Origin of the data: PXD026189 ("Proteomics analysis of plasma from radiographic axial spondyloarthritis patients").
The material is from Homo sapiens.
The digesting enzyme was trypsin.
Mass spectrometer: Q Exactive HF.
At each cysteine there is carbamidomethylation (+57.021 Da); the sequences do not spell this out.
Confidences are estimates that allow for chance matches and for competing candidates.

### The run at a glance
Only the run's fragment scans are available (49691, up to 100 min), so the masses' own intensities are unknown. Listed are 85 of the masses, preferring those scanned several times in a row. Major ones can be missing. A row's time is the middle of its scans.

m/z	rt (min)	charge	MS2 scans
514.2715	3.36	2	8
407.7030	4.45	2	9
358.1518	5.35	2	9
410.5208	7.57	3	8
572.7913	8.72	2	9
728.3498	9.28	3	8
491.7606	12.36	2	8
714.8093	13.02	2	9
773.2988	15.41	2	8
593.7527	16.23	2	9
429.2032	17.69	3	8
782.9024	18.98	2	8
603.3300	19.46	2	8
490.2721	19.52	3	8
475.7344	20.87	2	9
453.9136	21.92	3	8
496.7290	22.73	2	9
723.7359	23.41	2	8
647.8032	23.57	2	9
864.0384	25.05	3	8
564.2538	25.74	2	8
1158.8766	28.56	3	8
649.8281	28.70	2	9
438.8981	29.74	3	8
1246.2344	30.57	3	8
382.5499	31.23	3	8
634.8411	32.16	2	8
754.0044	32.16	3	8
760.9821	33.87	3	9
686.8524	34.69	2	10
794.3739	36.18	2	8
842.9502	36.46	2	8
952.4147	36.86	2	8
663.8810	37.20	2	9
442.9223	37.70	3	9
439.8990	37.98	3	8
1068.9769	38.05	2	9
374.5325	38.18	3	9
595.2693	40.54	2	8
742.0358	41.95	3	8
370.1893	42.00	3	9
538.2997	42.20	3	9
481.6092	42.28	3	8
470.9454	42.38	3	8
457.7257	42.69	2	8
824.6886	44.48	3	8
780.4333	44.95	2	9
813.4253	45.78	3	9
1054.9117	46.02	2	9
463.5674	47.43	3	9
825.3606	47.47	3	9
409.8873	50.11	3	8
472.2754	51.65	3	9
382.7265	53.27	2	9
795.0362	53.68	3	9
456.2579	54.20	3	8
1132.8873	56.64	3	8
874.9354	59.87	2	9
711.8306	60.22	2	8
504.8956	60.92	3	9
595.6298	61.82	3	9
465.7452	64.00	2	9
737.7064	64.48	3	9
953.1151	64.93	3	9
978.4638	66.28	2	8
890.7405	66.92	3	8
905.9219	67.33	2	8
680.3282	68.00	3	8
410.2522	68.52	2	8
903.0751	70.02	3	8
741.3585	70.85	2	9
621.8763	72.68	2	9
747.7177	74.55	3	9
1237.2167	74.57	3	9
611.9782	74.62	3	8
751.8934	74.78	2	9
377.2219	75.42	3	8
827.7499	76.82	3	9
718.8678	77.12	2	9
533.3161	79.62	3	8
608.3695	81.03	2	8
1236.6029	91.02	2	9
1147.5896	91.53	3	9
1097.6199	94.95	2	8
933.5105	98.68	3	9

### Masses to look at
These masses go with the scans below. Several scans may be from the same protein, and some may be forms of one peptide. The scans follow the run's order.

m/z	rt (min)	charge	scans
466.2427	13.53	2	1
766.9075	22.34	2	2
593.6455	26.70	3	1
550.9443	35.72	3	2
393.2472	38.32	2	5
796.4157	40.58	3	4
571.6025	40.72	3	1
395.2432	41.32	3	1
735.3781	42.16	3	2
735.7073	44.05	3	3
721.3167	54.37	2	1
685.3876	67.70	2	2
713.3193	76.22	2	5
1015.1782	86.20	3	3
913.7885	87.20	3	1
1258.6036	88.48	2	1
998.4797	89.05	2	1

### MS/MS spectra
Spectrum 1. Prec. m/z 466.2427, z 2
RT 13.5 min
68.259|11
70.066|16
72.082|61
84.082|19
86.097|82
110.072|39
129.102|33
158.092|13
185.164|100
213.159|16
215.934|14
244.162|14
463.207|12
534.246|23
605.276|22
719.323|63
Fragment annotation: 463.207 (y3) | 534.246 (y4) | 605.276 (y5) | 719.323 (y6) | 213.159 (b2) | 158.092 (y1-NH3) | 185.164 (a2) | 72.082 (immonium V) | 86.097 (immonium L/I)
Interpretation: VLNAACQR (0.99)
From: Proprotein convertase subtilisin/kexin type 9 (PCSK9, Q8NBP7)

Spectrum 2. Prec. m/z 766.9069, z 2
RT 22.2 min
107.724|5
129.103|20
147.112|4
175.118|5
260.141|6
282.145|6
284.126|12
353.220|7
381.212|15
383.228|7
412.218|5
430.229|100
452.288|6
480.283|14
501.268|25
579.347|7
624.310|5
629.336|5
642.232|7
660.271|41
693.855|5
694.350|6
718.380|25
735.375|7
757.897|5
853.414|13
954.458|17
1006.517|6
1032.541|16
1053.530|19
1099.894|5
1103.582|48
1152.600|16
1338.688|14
Fragment annotation: 147.112 (y1) | 430.229 (y4) | 501.268 (y5) | 853.414 (y8) | 954.458 (y9) | 1053.530 (y10) | 1152.600 (y11) | 1338.688 (y13) | 718.380 (y14^2) | 282.145 (b3) | 381.212 (b4) | 480.283 (b5) | 579.347 (b6) | 1032.541 (b10) | 1103.582 (b11) | 693.855 (b14^2) | 129.103 (y1-H2O) | 412.218 (y4-H2O) | 353.220 (a4) | 452.288 (a5) | 757.897 (parent-H2O^2) | 284.126 (internal PGE) | 383.228 (internal PSVV) | 694.350 (b14^2 iso1)
Interpretation: PPSVVVTSHQAPGEK (0.99)
From: Zinc-alpha-2-glycoprotein (AZGP1, P25311)

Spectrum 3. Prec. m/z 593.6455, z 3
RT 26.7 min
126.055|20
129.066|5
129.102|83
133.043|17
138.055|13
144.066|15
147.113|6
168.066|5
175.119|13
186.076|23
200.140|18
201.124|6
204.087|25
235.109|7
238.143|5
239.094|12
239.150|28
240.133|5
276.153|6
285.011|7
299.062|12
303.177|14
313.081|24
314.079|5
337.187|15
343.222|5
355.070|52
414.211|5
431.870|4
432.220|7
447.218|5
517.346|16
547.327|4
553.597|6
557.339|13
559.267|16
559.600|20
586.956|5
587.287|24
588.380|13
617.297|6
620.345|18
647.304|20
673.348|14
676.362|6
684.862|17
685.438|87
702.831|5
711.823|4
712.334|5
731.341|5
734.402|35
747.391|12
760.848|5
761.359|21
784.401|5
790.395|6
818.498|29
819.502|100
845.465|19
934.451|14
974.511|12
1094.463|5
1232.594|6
Fragment annotation: 147.113 (y1) | 517.346 (y4) | 588.380 (y5) | 685.438 (y6) | 343.222 (y6^2) | 845.465 (y7) | 974.511 (y8) | 1232.594 (y10) | 673.348 (y11^2) | 790.395 (y13^2) | 200.140 (b2) | 547.327 (b5) | 676.362 (b6) | 934.451 (b8) | 129.102 (y1-H2O) | 133.043 (immonium C(cam))
Interpretation: AKAYLEEECPATLRK (0.90)
From: Zinc-alpha-2-glycoprotein (AZGP1, P25311)

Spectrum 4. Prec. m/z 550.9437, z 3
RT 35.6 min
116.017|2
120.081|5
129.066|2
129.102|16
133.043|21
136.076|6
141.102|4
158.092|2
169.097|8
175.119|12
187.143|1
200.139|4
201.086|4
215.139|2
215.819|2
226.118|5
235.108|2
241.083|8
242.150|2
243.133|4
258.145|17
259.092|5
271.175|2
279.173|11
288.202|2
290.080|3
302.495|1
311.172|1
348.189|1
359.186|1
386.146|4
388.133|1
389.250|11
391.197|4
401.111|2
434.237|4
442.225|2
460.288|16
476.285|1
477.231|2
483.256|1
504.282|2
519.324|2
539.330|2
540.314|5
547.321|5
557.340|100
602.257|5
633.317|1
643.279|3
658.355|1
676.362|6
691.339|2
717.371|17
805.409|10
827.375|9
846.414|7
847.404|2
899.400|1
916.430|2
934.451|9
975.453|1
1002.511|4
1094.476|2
Relative to scan 3, this peptide measures about 128.11 Da lighter. Shared peaks include that scan's b2, b5, b6 and b8. Moved by the same mass, divided by the ion's charge: scan 3's y4 to 389.250 (y3 here), y6 to 557.340 (y5 here), y6^2 to 279.173 (y5^2 here), y7 to 717.371 (y6 here), y8 to 846.414 (y7 here).
Fragment annotation: 175.119 (y1) | 288.202 (y2) | 389.250 (y3) | 460.288 (y4) | 557.340 (y5) | 279.173 (y5^2) | 717.371 (y6) | 359.186 (y6^2) | 846.414 (y7) | 975.453 (y8) | 200.139 (b2) | 271.175 (b3) | 434.237 (b4) | 547.321 (b5) | 676.362 (b6) | 805.409 (b7) | 934.451 (b8) | 1094.476 (b9) | 158.092 (y1-NH3) | 539.330 (y5-H2O) | 540.314 (y5-NH3) | 658.355 (b6-H2O) | 916.430 (b8-H2O) | 141.102 (internal PA-CO) | 169.097 (internal PA) | 187.143 (internal TL-CO) | 215.139 (internal TL) | 235.108 (internal AY) | 241.083 (internal EE-H2O) | 243.133 (internal LE) | 259.092 (internal EE) | 290.080 (internal EC) | 348.189 (internal AYL) | 388.133 (internal EEE) | 476.285 (internal KAYL) | 477.231 (internal AYLE) | 133.043 (immonium C(cam)) | 136.076 (immonium Y)
Interpretation: AKAYLEEECPATLR (0.99)
From: Zinc-alpha-2-glycoprotein (AZGP1, P25311)

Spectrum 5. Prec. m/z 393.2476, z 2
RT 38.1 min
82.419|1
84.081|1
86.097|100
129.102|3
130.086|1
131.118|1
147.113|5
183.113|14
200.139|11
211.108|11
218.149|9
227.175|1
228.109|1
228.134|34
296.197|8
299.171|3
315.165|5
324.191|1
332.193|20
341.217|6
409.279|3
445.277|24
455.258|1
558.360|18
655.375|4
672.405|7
Fragment annotation: 147.113 (y1) | 218.149 (y2) | 332.193 (y3) | 445.277 (y4) | 558.360 (y5) | 672.405 (y6) | 228.134 (b2) | 341.217 (b3) | 129.102 (y1-H2O) | 130.086 (y1-NH3) | 315.165 (y3-NH3) | 655.375 (y6-NH3) | 211.108 (b2-NH3) | 324.191 (b3-NH3) | 200.139 (a2) | 227.175 (internal IL) | 299.171 (internal LNA) | 455.258 (internal NILN) | 84.081 (immonium K-NH3) | 86.097 (immonium L/I)
Interpretation: LNILNAK (0.99)
From: Heparin cofactor 2 (SERPIND1, P05546)

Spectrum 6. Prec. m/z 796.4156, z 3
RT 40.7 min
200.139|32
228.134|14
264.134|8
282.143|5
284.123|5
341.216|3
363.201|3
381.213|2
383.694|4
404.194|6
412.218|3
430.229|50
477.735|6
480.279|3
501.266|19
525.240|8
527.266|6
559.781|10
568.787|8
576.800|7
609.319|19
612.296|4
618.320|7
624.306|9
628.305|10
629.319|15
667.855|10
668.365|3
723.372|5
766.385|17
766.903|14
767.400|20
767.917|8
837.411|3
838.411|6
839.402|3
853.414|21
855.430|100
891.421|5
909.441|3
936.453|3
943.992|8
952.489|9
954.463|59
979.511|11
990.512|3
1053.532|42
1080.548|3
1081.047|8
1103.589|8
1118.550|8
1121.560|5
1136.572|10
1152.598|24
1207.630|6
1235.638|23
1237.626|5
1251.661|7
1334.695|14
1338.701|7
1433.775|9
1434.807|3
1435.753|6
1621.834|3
Against scan 2, this peptide measures about 854.43 Da heavier. The peaks in common include that scan's y4, y5, y8, y9, y10, y11 and y13. Moved by the same mass: that scan's b3 to 1136.572 (b10 here), b4 to 1235.638 (b11 here), b5 to 1334.695 (b12 here), b6 to 1433.775 (b13 here).
Fragment annotation: 430.229 (y4) | 501.266 (y5) | 629.319 (y6) | 766.385 (y7) | 383.694 (y7^2) | 853.414 (y8) | 954.463 (y9) | 477.735 (y9^2) | 1053.532 (y10) | 527.266 (y10^2) | 1152.598 (y11) | 576.800 (y11^2) | 1251.661 (y12) | 1338.701 (y13) | 1435.753 (y14) | 766.903 (y15^2) | 1080.548 (y20^2) | 228.134 (b2) | 341.216 (b3) | 855.430 (b7) | 952.489 (b8) | 1136.572 (b10) | 568.787 (b10^2) | 1235.638 (b11) | 618.320 (b11^2) | 1334.695 (b12) | 667.855 (b12^2) | 1433.775 (b13) | 767.917 (b14^2) | 1621.834 (b15) | 943.992 (b17^2) | 979.511 (b18^2) | 412.218 (y4-H2O) | 612.296 (y6-NH3) | 936.453 (y9-H2O) | 723.372 (b6-NH3) | 837.411 (b7-H2O) | 838.411 (b7-NH3) | 1118.550 (b10-H2O) | 559.781 (b10-H2O^2) | 609.319 (b11-H2O^2) | 200.139 (a2) | 264.134 (internal PPS-H2O) | 282.143 (internal PPS) | 284.123 (internal PGE) | 381.213 (internal PPSV) | 480.279 (internal PPSVV) | 767.400 (y15^2 iso1)
Interpretation: NILDRQDPPSVVVTSHQAPGEK (0.99)
From: Zinc-alpha-2-glycoprotein (AZGP1, P25311)

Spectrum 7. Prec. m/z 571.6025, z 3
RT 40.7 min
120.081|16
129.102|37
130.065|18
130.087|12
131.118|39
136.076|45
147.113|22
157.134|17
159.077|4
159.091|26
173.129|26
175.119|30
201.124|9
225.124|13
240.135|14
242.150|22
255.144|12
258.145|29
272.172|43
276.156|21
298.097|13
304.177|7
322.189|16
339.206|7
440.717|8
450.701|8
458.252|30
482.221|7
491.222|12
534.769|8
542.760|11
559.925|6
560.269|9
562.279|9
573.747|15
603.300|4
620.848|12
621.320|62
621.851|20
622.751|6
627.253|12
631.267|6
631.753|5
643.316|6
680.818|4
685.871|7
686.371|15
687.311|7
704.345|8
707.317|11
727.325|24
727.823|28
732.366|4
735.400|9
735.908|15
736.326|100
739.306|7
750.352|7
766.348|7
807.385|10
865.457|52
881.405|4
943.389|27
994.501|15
Fragment annotation: 175.119 (y1) | 704.345 (y6) | 573.747 (y9^2) | 631.267 (y10^2) | 736.326 (y12^2) | 491.222 (y12^3) | 242.150 (b2) | 339.206 (b3) | 687.311 (y6-NH3) | 622.751 (y10-NH3^2) | 727.325 (y12-H2O^2) | 727.823 (y12-NH3^2) | 225.124 (b2-NH3) | 120.081 (immonium F)
Interpretation: LQPLDFKENAEQSR with a calcium ion in place of two protons (+37.947 Da) (unlocalised) (0.40)
From: Antithrombin-III (SERPINC1, P01008), if the peptide is right

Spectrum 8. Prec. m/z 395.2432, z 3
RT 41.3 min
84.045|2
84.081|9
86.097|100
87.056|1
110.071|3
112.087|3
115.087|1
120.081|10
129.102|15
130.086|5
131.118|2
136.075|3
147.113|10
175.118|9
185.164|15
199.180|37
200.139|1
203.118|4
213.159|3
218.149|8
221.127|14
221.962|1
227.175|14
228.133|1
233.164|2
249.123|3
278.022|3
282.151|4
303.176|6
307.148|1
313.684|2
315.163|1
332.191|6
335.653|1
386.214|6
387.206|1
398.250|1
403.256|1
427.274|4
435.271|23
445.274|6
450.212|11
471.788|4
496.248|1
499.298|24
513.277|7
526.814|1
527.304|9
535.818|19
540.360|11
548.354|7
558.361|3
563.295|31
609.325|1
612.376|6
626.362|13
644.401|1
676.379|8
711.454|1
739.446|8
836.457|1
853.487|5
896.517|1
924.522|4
Compared with scan 5, the neutral mass is about 398.23 Da heavier. Recurring here: that scan's y1, y2, y3, y4 and y5. Shifted by that mass: scan 5's b2 to 626.362 (b5 here), b3 to 739.446 (b6 here).
Fragment annotation: 147.113 (y1) | 218.149 (y2) | 332.191 (y3) | 445.274 (y4) | 558.361 (y5) | 471.788 (y8^2) | 535.818 (y9^2) | 398.250 (b3) | 626.362 (b5) | 313.684 (b5^2) | 739.446 (b6) | 129.102 (y1-H2O) | 130.086 (y1-NH3) | 200.139 (y2-H2O) | 315.163 (y3-NH3) | 527.304 (y9-NH3^2) | 609.325 (b5-NH3) | 711.454 (a6) | 513.277 (internal QRLN(deam)) | 84.045 (immonium Q-NH3) | 84.081 (immonium K-NH3) | 86.097 (immonium L/I) | 87.056 (immonium N) | 112.087 (immonium R-NH3)
Interpretation: IQRLN(deam)ILNAK (0.95)
From: Heparin cofactor 2 (SERPIND1, P05546)

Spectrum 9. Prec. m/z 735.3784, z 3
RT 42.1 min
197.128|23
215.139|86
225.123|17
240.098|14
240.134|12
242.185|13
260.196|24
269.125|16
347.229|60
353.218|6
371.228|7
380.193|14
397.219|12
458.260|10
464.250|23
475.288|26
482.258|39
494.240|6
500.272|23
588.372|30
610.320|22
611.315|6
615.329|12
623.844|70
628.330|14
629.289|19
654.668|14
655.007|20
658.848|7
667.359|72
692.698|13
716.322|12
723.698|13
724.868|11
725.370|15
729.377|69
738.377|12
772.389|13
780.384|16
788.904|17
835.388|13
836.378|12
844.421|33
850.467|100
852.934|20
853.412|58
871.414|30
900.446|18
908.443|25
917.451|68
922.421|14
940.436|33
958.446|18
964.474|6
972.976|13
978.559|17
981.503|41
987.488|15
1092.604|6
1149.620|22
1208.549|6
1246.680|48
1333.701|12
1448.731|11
Fragment annotation: 260.196 (y2) | 347.229 (y3) | 475.288 (y4) | 588.372 (y5) | 850.467 (y7) | 978.559 (y8) | 1092.604 (y9) | 1149.620 (y10) | 1246.680 (y11) | 623.844 (y11^2) | 1333.701 (y12) | 667.359 (y12^2) | 1448.731 (y13) | 724.868 (y13^2) | 788.904 (y14^2) | 852.934 (y15^2) | 917.451 (y16^2) | 981.503 (y17^2) | 654.668 (y17^3) | 371.228 (b3) | 500.272 (b4) | 628.330 (b5) | 871.414 (b7) | 958.446 (b8) | 972.976 (b17^2) | 242.185 (y2-H2O) | 458.260 (y4-NH3) | 615.329 (y11-NH3^2) | 658.848 (y12-NH3^2) | 780.384 (y14-NH3^2) | 844.421 (y15-NH3^2) | 908.443 (y16-H2O^2) | 225.123 (b2-H2O) | 353.218 (b3-H2O) | 482.258 (b4-H2O) | 610.320 (b5-H2O) | 738.377 (b6-H2O) | 853.412 (b7-H2O) | 940.436 (b8-H2O) | 1208.549 (b11-H2O) | 215.139 (a2) | 729.377 (parent-H2O^3) | 269.125 (internal PGN) | 397.219 (internal PGNK) | 655.007 (y17^3 iso1) | 725.370 (y13^2 iso1)
Interpretation: ELKEQQDSPGNKDFLQSLK (0.99)
From: Alpha-2-antiplasmin (SERPINF2, P08697)

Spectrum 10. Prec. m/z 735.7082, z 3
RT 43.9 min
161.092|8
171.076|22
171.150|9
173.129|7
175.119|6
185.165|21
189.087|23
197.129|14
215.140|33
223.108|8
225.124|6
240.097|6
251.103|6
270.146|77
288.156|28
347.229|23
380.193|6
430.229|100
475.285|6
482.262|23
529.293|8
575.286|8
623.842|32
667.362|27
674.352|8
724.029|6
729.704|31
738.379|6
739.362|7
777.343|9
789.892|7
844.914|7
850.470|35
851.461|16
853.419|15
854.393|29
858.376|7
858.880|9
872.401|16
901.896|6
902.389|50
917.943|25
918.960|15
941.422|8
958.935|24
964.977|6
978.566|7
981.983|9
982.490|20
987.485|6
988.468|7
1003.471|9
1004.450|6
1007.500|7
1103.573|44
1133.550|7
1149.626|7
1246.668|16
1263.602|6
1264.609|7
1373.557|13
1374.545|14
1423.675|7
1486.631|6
Relative to scan 9, the neutral mass is about 0.99 Da heavier. Recurring here: scan 9's y3, y4, y7, y8, y10, y11, y11^2 and y12^2. Shifted by that mass, divided by the ion's charge: scan 9's b7 to 872.401, y15^2 to 853.419, y16^2 to 917.943, y17^2 to 981.983.
Fragment annotation: 347.229 (y3) | 475.285 (y4) | 850.470 (y7) | 978.566 (y8) | 1149.626 (y10) | 1246.668 (y11) | 623.842 (y11^2) | 667.362 (y12^2) | 853.419 (y15^2) | 917.943 (y16^2) | 981.983 (y17^2) | 872.401 (b7) | 844.914 (y15-NH3^2) | 225.124 (b2-H2O) | 482.262 (b4-H2O) | 739.362 (b6-H2O) | 854.393 (b7-H2O) | 941.422 (b8-H2O) | 215.140 (a2) | 729.704 (parent-H2O^3)
Interpretation: ELKEQ(deam)QDSPGNKDFLQSLK (0.50); alternatively ELKEQQ(deam)DSPGNKDFLQSLK (0.45)
These differ only in where the modification sits.
From: Alpha-2-antiplasmin (SERPINF2, P08697)

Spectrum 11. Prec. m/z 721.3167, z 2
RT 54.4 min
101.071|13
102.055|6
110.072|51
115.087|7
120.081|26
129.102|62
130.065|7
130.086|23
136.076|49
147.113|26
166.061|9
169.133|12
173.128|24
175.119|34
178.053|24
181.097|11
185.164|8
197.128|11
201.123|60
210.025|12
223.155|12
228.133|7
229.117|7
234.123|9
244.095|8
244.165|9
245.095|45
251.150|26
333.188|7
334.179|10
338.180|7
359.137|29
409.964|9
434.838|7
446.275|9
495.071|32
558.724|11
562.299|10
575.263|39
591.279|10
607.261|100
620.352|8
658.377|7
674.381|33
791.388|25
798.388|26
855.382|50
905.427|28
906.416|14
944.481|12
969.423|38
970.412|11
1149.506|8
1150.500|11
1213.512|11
Fragment annotation: 175.119 (y1) | 338.180 (y2) | 855.382 (y6) | 969.423 (y7) | 1213.512 (y9) | 607.261 (y9^2) | 229.117 (b2) | 791.388 (y6-CH4SO) | 905.427 (y7-CH4SO) | 1149.506 (y9-CH4SO) | 575.263 (y9-CH4SO^2) | 201.123 (a2) | 359.137 (internal PM(ox)N) | 136.076 (immonium Y) | 1150.500 (y9-CH4SO iso1)
Interpretation: DIPM(ox)NPM(ox)CIYR (0.65)
From: Antithrombin-III (SERPINC1, P01008), if the peptide is right

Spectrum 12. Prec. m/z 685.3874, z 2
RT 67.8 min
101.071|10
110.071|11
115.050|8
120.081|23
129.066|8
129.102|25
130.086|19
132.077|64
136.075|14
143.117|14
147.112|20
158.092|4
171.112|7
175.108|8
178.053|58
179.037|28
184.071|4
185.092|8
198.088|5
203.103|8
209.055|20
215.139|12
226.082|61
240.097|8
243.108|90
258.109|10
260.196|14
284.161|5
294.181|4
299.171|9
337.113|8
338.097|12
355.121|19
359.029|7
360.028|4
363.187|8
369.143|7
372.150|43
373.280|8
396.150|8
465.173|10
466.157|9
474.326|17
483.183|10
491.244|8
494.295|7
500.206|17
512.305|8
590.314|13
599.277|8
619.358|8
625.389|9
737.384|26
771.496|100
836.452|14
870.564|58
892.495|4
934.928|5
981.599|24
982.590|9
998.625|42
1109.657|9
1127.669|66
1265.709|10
Fragment annotation: 147.112 (y1) | 260.196 (y2) | 373.280 (y3) | 474.326 (y4) | 771.496 (y7) | 870.564 (y8) | 998.625 (y9) | 1127.669 (y10) | 243.108 (b2) | 372.150 (b3) | 500.206 (b4) | 599.277 (b5) | 129.102 (y1-H2O) | 130.086 (y1-NH3) | 981.599 (y9-NH3) | 1109.657 (y10-H2O) | 619.358 (y11-H2O^2) | 226.082 (b2-NH3) | 355.121 (b3-NH3) | 483.183 (b4-NH3) | 185.092 (internal SP) | 215.139 (internal LT) | 240.097 (internal QE-H2O) | 258.109 (internal QE) | 284.161 (internal VSP) | 101.071 (immonium Q)
Interpretation: NQEQVSPLTLLK (0.99)
From: Alpha-2-antiplasmin (SERPINF2, P08697)

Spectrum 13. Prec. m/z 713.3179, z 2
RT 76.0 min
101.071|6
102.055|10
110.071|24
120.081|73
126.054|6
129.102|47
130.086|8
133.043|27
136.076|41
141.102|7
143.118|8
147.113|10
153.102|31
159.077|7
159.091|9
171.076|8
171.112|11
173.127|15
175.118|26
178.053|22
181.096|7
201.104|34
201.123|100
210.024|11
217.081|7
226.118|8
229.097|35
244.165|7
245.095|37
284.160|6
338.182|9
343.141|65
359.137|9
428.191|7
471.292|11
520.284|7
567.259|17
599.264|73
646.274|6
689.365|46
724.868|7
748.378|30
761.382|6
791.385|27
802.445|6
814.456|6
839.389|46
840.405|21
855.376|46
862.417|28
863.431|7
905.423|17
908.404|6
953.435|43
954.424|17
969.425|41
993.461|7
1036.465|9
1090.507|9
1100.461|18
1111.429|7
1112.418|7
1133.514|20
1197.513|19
Fragment annotation: 175.118 (y1) | 338.182 (y2) | 855.376 (y6) | 428.191 (y6^2) | 969.425 (y7) | 1100.461 (y8) | 1197.513 (y9) | 599.264 (y9^2) | 791.385 (y6-CH4SO) | 905.423 (y7-CH4SO) | 1036.465 (y8-CH4SO) | 1133.514 (y9-CH4SO) | 567.259 (y9-CH4SO^2) | 201.123 (a2) | 343.141 (internal PMN) | 359.137 (internal NPM(ox)) | 133.043 (immonium C(cam)) | 136.076 (immonium Y)
Interpretation: DIPMNPM(ox)CIYR (0.70)
From: Antithrombin-III (SERPINC1, P01008), if the peptide is right

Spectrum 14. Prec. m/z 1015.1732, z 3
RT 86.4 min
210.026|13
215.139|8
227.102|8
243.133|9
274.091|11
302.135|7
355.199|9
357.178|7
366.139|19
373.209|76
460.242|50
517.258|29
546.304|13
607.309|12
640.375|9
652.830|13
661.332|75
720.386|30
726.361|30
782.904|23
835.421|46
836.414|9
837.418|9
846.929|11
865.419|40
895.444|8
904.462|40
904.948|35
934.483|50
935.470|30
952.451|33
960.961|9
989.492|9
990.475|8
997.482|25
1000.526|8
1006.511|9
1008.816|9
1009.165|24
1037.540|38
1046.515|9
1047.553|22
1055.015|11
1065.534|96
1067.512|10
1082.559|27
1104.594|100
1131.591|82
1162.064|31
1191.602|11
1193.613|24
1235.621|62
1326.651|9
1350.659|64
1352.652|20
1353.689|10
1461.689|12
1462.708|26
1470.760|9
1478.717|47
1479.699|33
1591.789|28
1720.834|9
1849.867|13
Fragment annotation: 373.209 (y3) | 460.242 (y4) | 607.309 (y5) | 720.386 (y6) | 835.421 (y7) | 934.483 (y8) | 1047.553 (y9) | 1104.594 (y10) | 1235.621 (y11) | 1350.659 (y12) | 1478.717 (y13) | 1591.789 (y14) | 1720.834 (y15) | 1849.867 (y16) | 989.492 (y17^2) | 1191.602 (y21^2) | 546.304 (b4) | 661.332 (b5) | 865.419 (b7) | 952.451 (b8) | 1065.534 (b9) | 1193.613 (b10) | 726.361 (b12^2) | 782.904 (b13^2) | 846.929 (b14^2) | 904.462 (b15^2) | 1055.015 (b18^2) | 1162.064 (b20^2) | 355.199 (y3-H2O) | 1461.689 (y13-NH3) | 1037.540 (y18-NH3^2) | 652.830 (b11-H2O^2) | 895.444 (b15-H2O^2) | 960.961 (b16-H2O^2) | 1046.515 (b18-NH3^2) | 1326.651 (b23-H2O^2) | 837.418 (a7) | 1009.165 (parent-NH3^3) | 215.139 (internal IE-CO) | 227.102 (internal PE) | 243.133 (internal IE) | 357.178 (internal LQD)
Interpretation: FRIEDGFSLKEQ(deam)LQDMGLVDLFSPEK as its M+1 isotope (0.90)
From: Antithrombin-III (SERPINC1, P01008)

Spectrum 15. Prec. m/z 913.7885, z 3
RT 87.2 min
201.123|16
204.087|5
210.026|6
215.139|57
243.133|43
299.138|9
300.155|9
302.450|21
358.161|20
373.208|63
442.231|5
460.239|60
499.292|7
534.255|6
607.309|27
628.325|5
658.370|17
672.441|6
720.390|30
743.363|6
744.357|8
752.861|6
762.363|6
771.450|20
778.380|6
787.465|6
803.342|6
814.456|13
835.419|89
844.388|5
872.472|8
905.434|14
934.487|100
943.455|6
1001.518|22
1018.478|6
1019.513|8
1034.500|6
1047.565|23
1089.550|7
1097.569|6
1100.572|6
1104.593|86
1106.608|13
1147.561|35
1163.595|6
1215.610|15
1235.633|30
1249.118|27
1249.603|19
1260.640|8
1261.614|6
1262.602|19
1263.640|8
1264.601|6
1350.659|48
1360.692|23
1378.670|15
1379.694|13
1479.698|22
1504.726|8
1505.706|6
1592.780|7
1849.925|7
Fragment annotation: 373.208 (y3) | 460.239 (y4) | 607.309 (y5) | 720.390 (y6) | 835.419 (y7) | 934.487 (y8) | 1047.565 (y9) | 1104.593 (y10) | 1235.633 (y11) | 1350.659 (y12) | 1479.698 (y13) | 1592.780 (y14) | 1089.550 (y19^2) | 1249.118 (y22^2) | 243.133 (b2) | 358.161 (b3) | 762.363 (b7) | 1019.513 (b9) | 1147.561 (b10) | 1260.640 (b11) | 1504.726 (b13) | 752.861 (b13^2) | 442.231 (y4-H2O) | 744.357 (b7-H2O) | 215.139 (a2) | 201.123 (internal SL)
Interpretation: IEDGFSLKEQLQ(deam)DMGLVDLFSPEK (0.99)
From: Antithrombin-III (SERPINC1, P01008)

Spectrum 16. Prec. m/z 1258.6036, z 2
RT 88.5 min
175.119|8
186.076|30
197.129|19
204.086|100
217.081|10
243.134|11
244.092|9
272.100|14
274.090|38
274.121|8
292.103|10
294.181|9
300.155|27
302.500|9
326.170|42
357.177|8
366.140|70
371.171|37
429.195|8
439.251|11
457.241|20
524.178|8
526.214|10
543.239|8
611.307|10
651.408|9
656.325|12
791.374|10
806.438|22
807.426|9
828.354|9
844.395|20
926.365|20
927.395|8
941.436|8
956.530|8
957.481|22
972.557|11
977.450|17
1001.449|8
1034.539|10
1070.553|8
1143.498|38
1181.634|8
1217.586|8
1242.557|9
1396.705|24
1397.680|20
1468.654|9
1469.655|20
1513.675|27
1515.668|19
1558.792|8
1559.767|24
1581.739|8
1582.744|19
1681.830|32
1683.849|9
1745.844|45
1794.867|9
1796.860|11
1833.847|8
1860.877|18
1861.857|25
Fragment annotation: 294.181 (y2) | 457.241 (y3) | 844.395 (y6) | 957.481 (y7) | 1070.553 (y8) | 1217.586 (y9) | 1745.844 (y14) | 1860.877 (y15) | 300.155 (b3) | 429.195 (b4) | 543.239 (b5) | 656.325 (b6) | 1559.767 (y12-H2O) | 1681.830 (y14-CH4SO) | 1796.860 (y15-CH4SO) | 526.214 (b5-NH3) | 326.170 (internal IDP) | 357.177 (internal LEN)
Interpretation: DALENIDPATQMM(ox)ILNCIYFK (0.80); alternatively DALENIDPATQM(ox)MILNCIYFK (0.15)
These differ only in where the modification sits.
From: Heparin cofactor 2 (SERPIND1, P05546)

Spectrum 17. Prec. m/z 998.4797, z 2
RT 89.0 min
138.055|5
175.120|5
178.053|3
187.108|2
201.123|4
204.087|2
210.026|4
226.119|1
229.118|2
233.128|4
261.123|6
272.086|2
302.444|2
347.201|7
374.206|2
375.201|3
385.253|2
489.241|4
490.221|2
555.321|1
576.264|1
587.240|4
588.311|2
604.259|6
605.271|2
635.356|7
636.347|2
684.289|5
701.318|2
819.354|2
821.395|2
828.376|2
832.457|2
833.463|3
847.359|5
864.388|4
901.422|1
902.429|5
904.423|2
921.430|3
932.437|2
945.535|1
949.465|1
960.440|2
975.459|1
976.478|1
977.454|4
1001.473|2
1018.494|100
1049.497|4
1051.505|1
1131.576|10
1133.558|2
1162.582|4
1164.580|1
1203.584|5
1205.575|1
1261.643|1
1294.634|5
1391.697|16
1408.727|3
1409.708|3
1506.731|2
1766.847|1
Fragment annotation: -
Interpretation: no peptide assigned

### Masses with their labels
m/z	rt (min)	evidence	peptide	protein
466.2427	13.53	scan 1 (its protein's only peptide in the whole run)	VLNAACQR	PCSK9 (rests on one peptide)
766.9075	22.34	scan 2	PPSVVVTSHQAPGEK	AZGP1
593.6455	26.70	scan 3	AKAYLEEECPATLRK	AZGP1
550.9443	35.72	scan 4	AKAYLEEECPATLR	AZGP1
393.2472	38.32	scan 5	LNILNAK	SERPIND1
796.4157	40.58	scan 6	NILDRQDPPSVVVTSHQAPGEK	AZGP1
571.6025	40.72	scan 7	LQPLDFKENAEQSR plus a calcium ion in place of two protons (+37.947 Da), site not determined (only a guess)	SERPINC1, if the peptide is right
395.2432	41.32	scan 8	IQRLN(deam)ILNAK	SERPIND1
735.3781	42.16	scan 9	ELKEQQDSPGNKDFLQSLK	SERPINF2
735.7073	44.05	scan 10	ELKEQ(deam)QDSPGNKDFLQSLK (site uncertain)	SERPINF2
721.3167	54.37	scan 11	DIPM(ox)NPM(ox)CIYR (uncertain)	SERPINC1, if the peptide is right
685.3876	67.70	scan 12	NQEQVSPLTLLK	SERPINF2
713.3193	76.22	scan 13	DIPMNPM(ox)CIYR (uncertain)	SERPINC1, if the peptide is right
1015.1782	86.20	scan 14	FRIEDGFSLKEQ(deam)LQDMGLVDLFSPEK as its M+1 isotope	SERPINC1
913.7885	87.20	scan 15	IEDGFSLKEQLQ(deam)DMGLVDLFSPEK	SERPINC1
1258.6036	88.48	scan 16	DALENIDPATQMM(ox)ILNCIYFK (site uncertain)	SERPIND1
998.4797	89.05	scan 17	not assigned	-

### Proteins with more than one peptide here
- Scans 2, 3, 4 and 6: 4 peptides of Zinc-alpha-2-glycoprotein (AZGP1, P25311). These scans cover residues 178-192 and 199-220 of its 298 residues.
- Scans 5, 8 and 16: 3 peptides of Heparin cofactor 2 (SERPIND1, P05546). These scans cover residues 123-132 and 276-296 of its 499 residues.
- Scans 9, 10 and 12: 2 peptides of Alpha-2-antiplasmin (SERPINF2, P08697). These scans cover residues 40-51 and 443-461 of its 491 residues.
- Scans 14 and 15: 2 peptides of Antithrombin-III (SERPINC1, P01008). These scans cover residues 355-380 of its 464 residues. Scans 7, 11 and 13 may belong here too.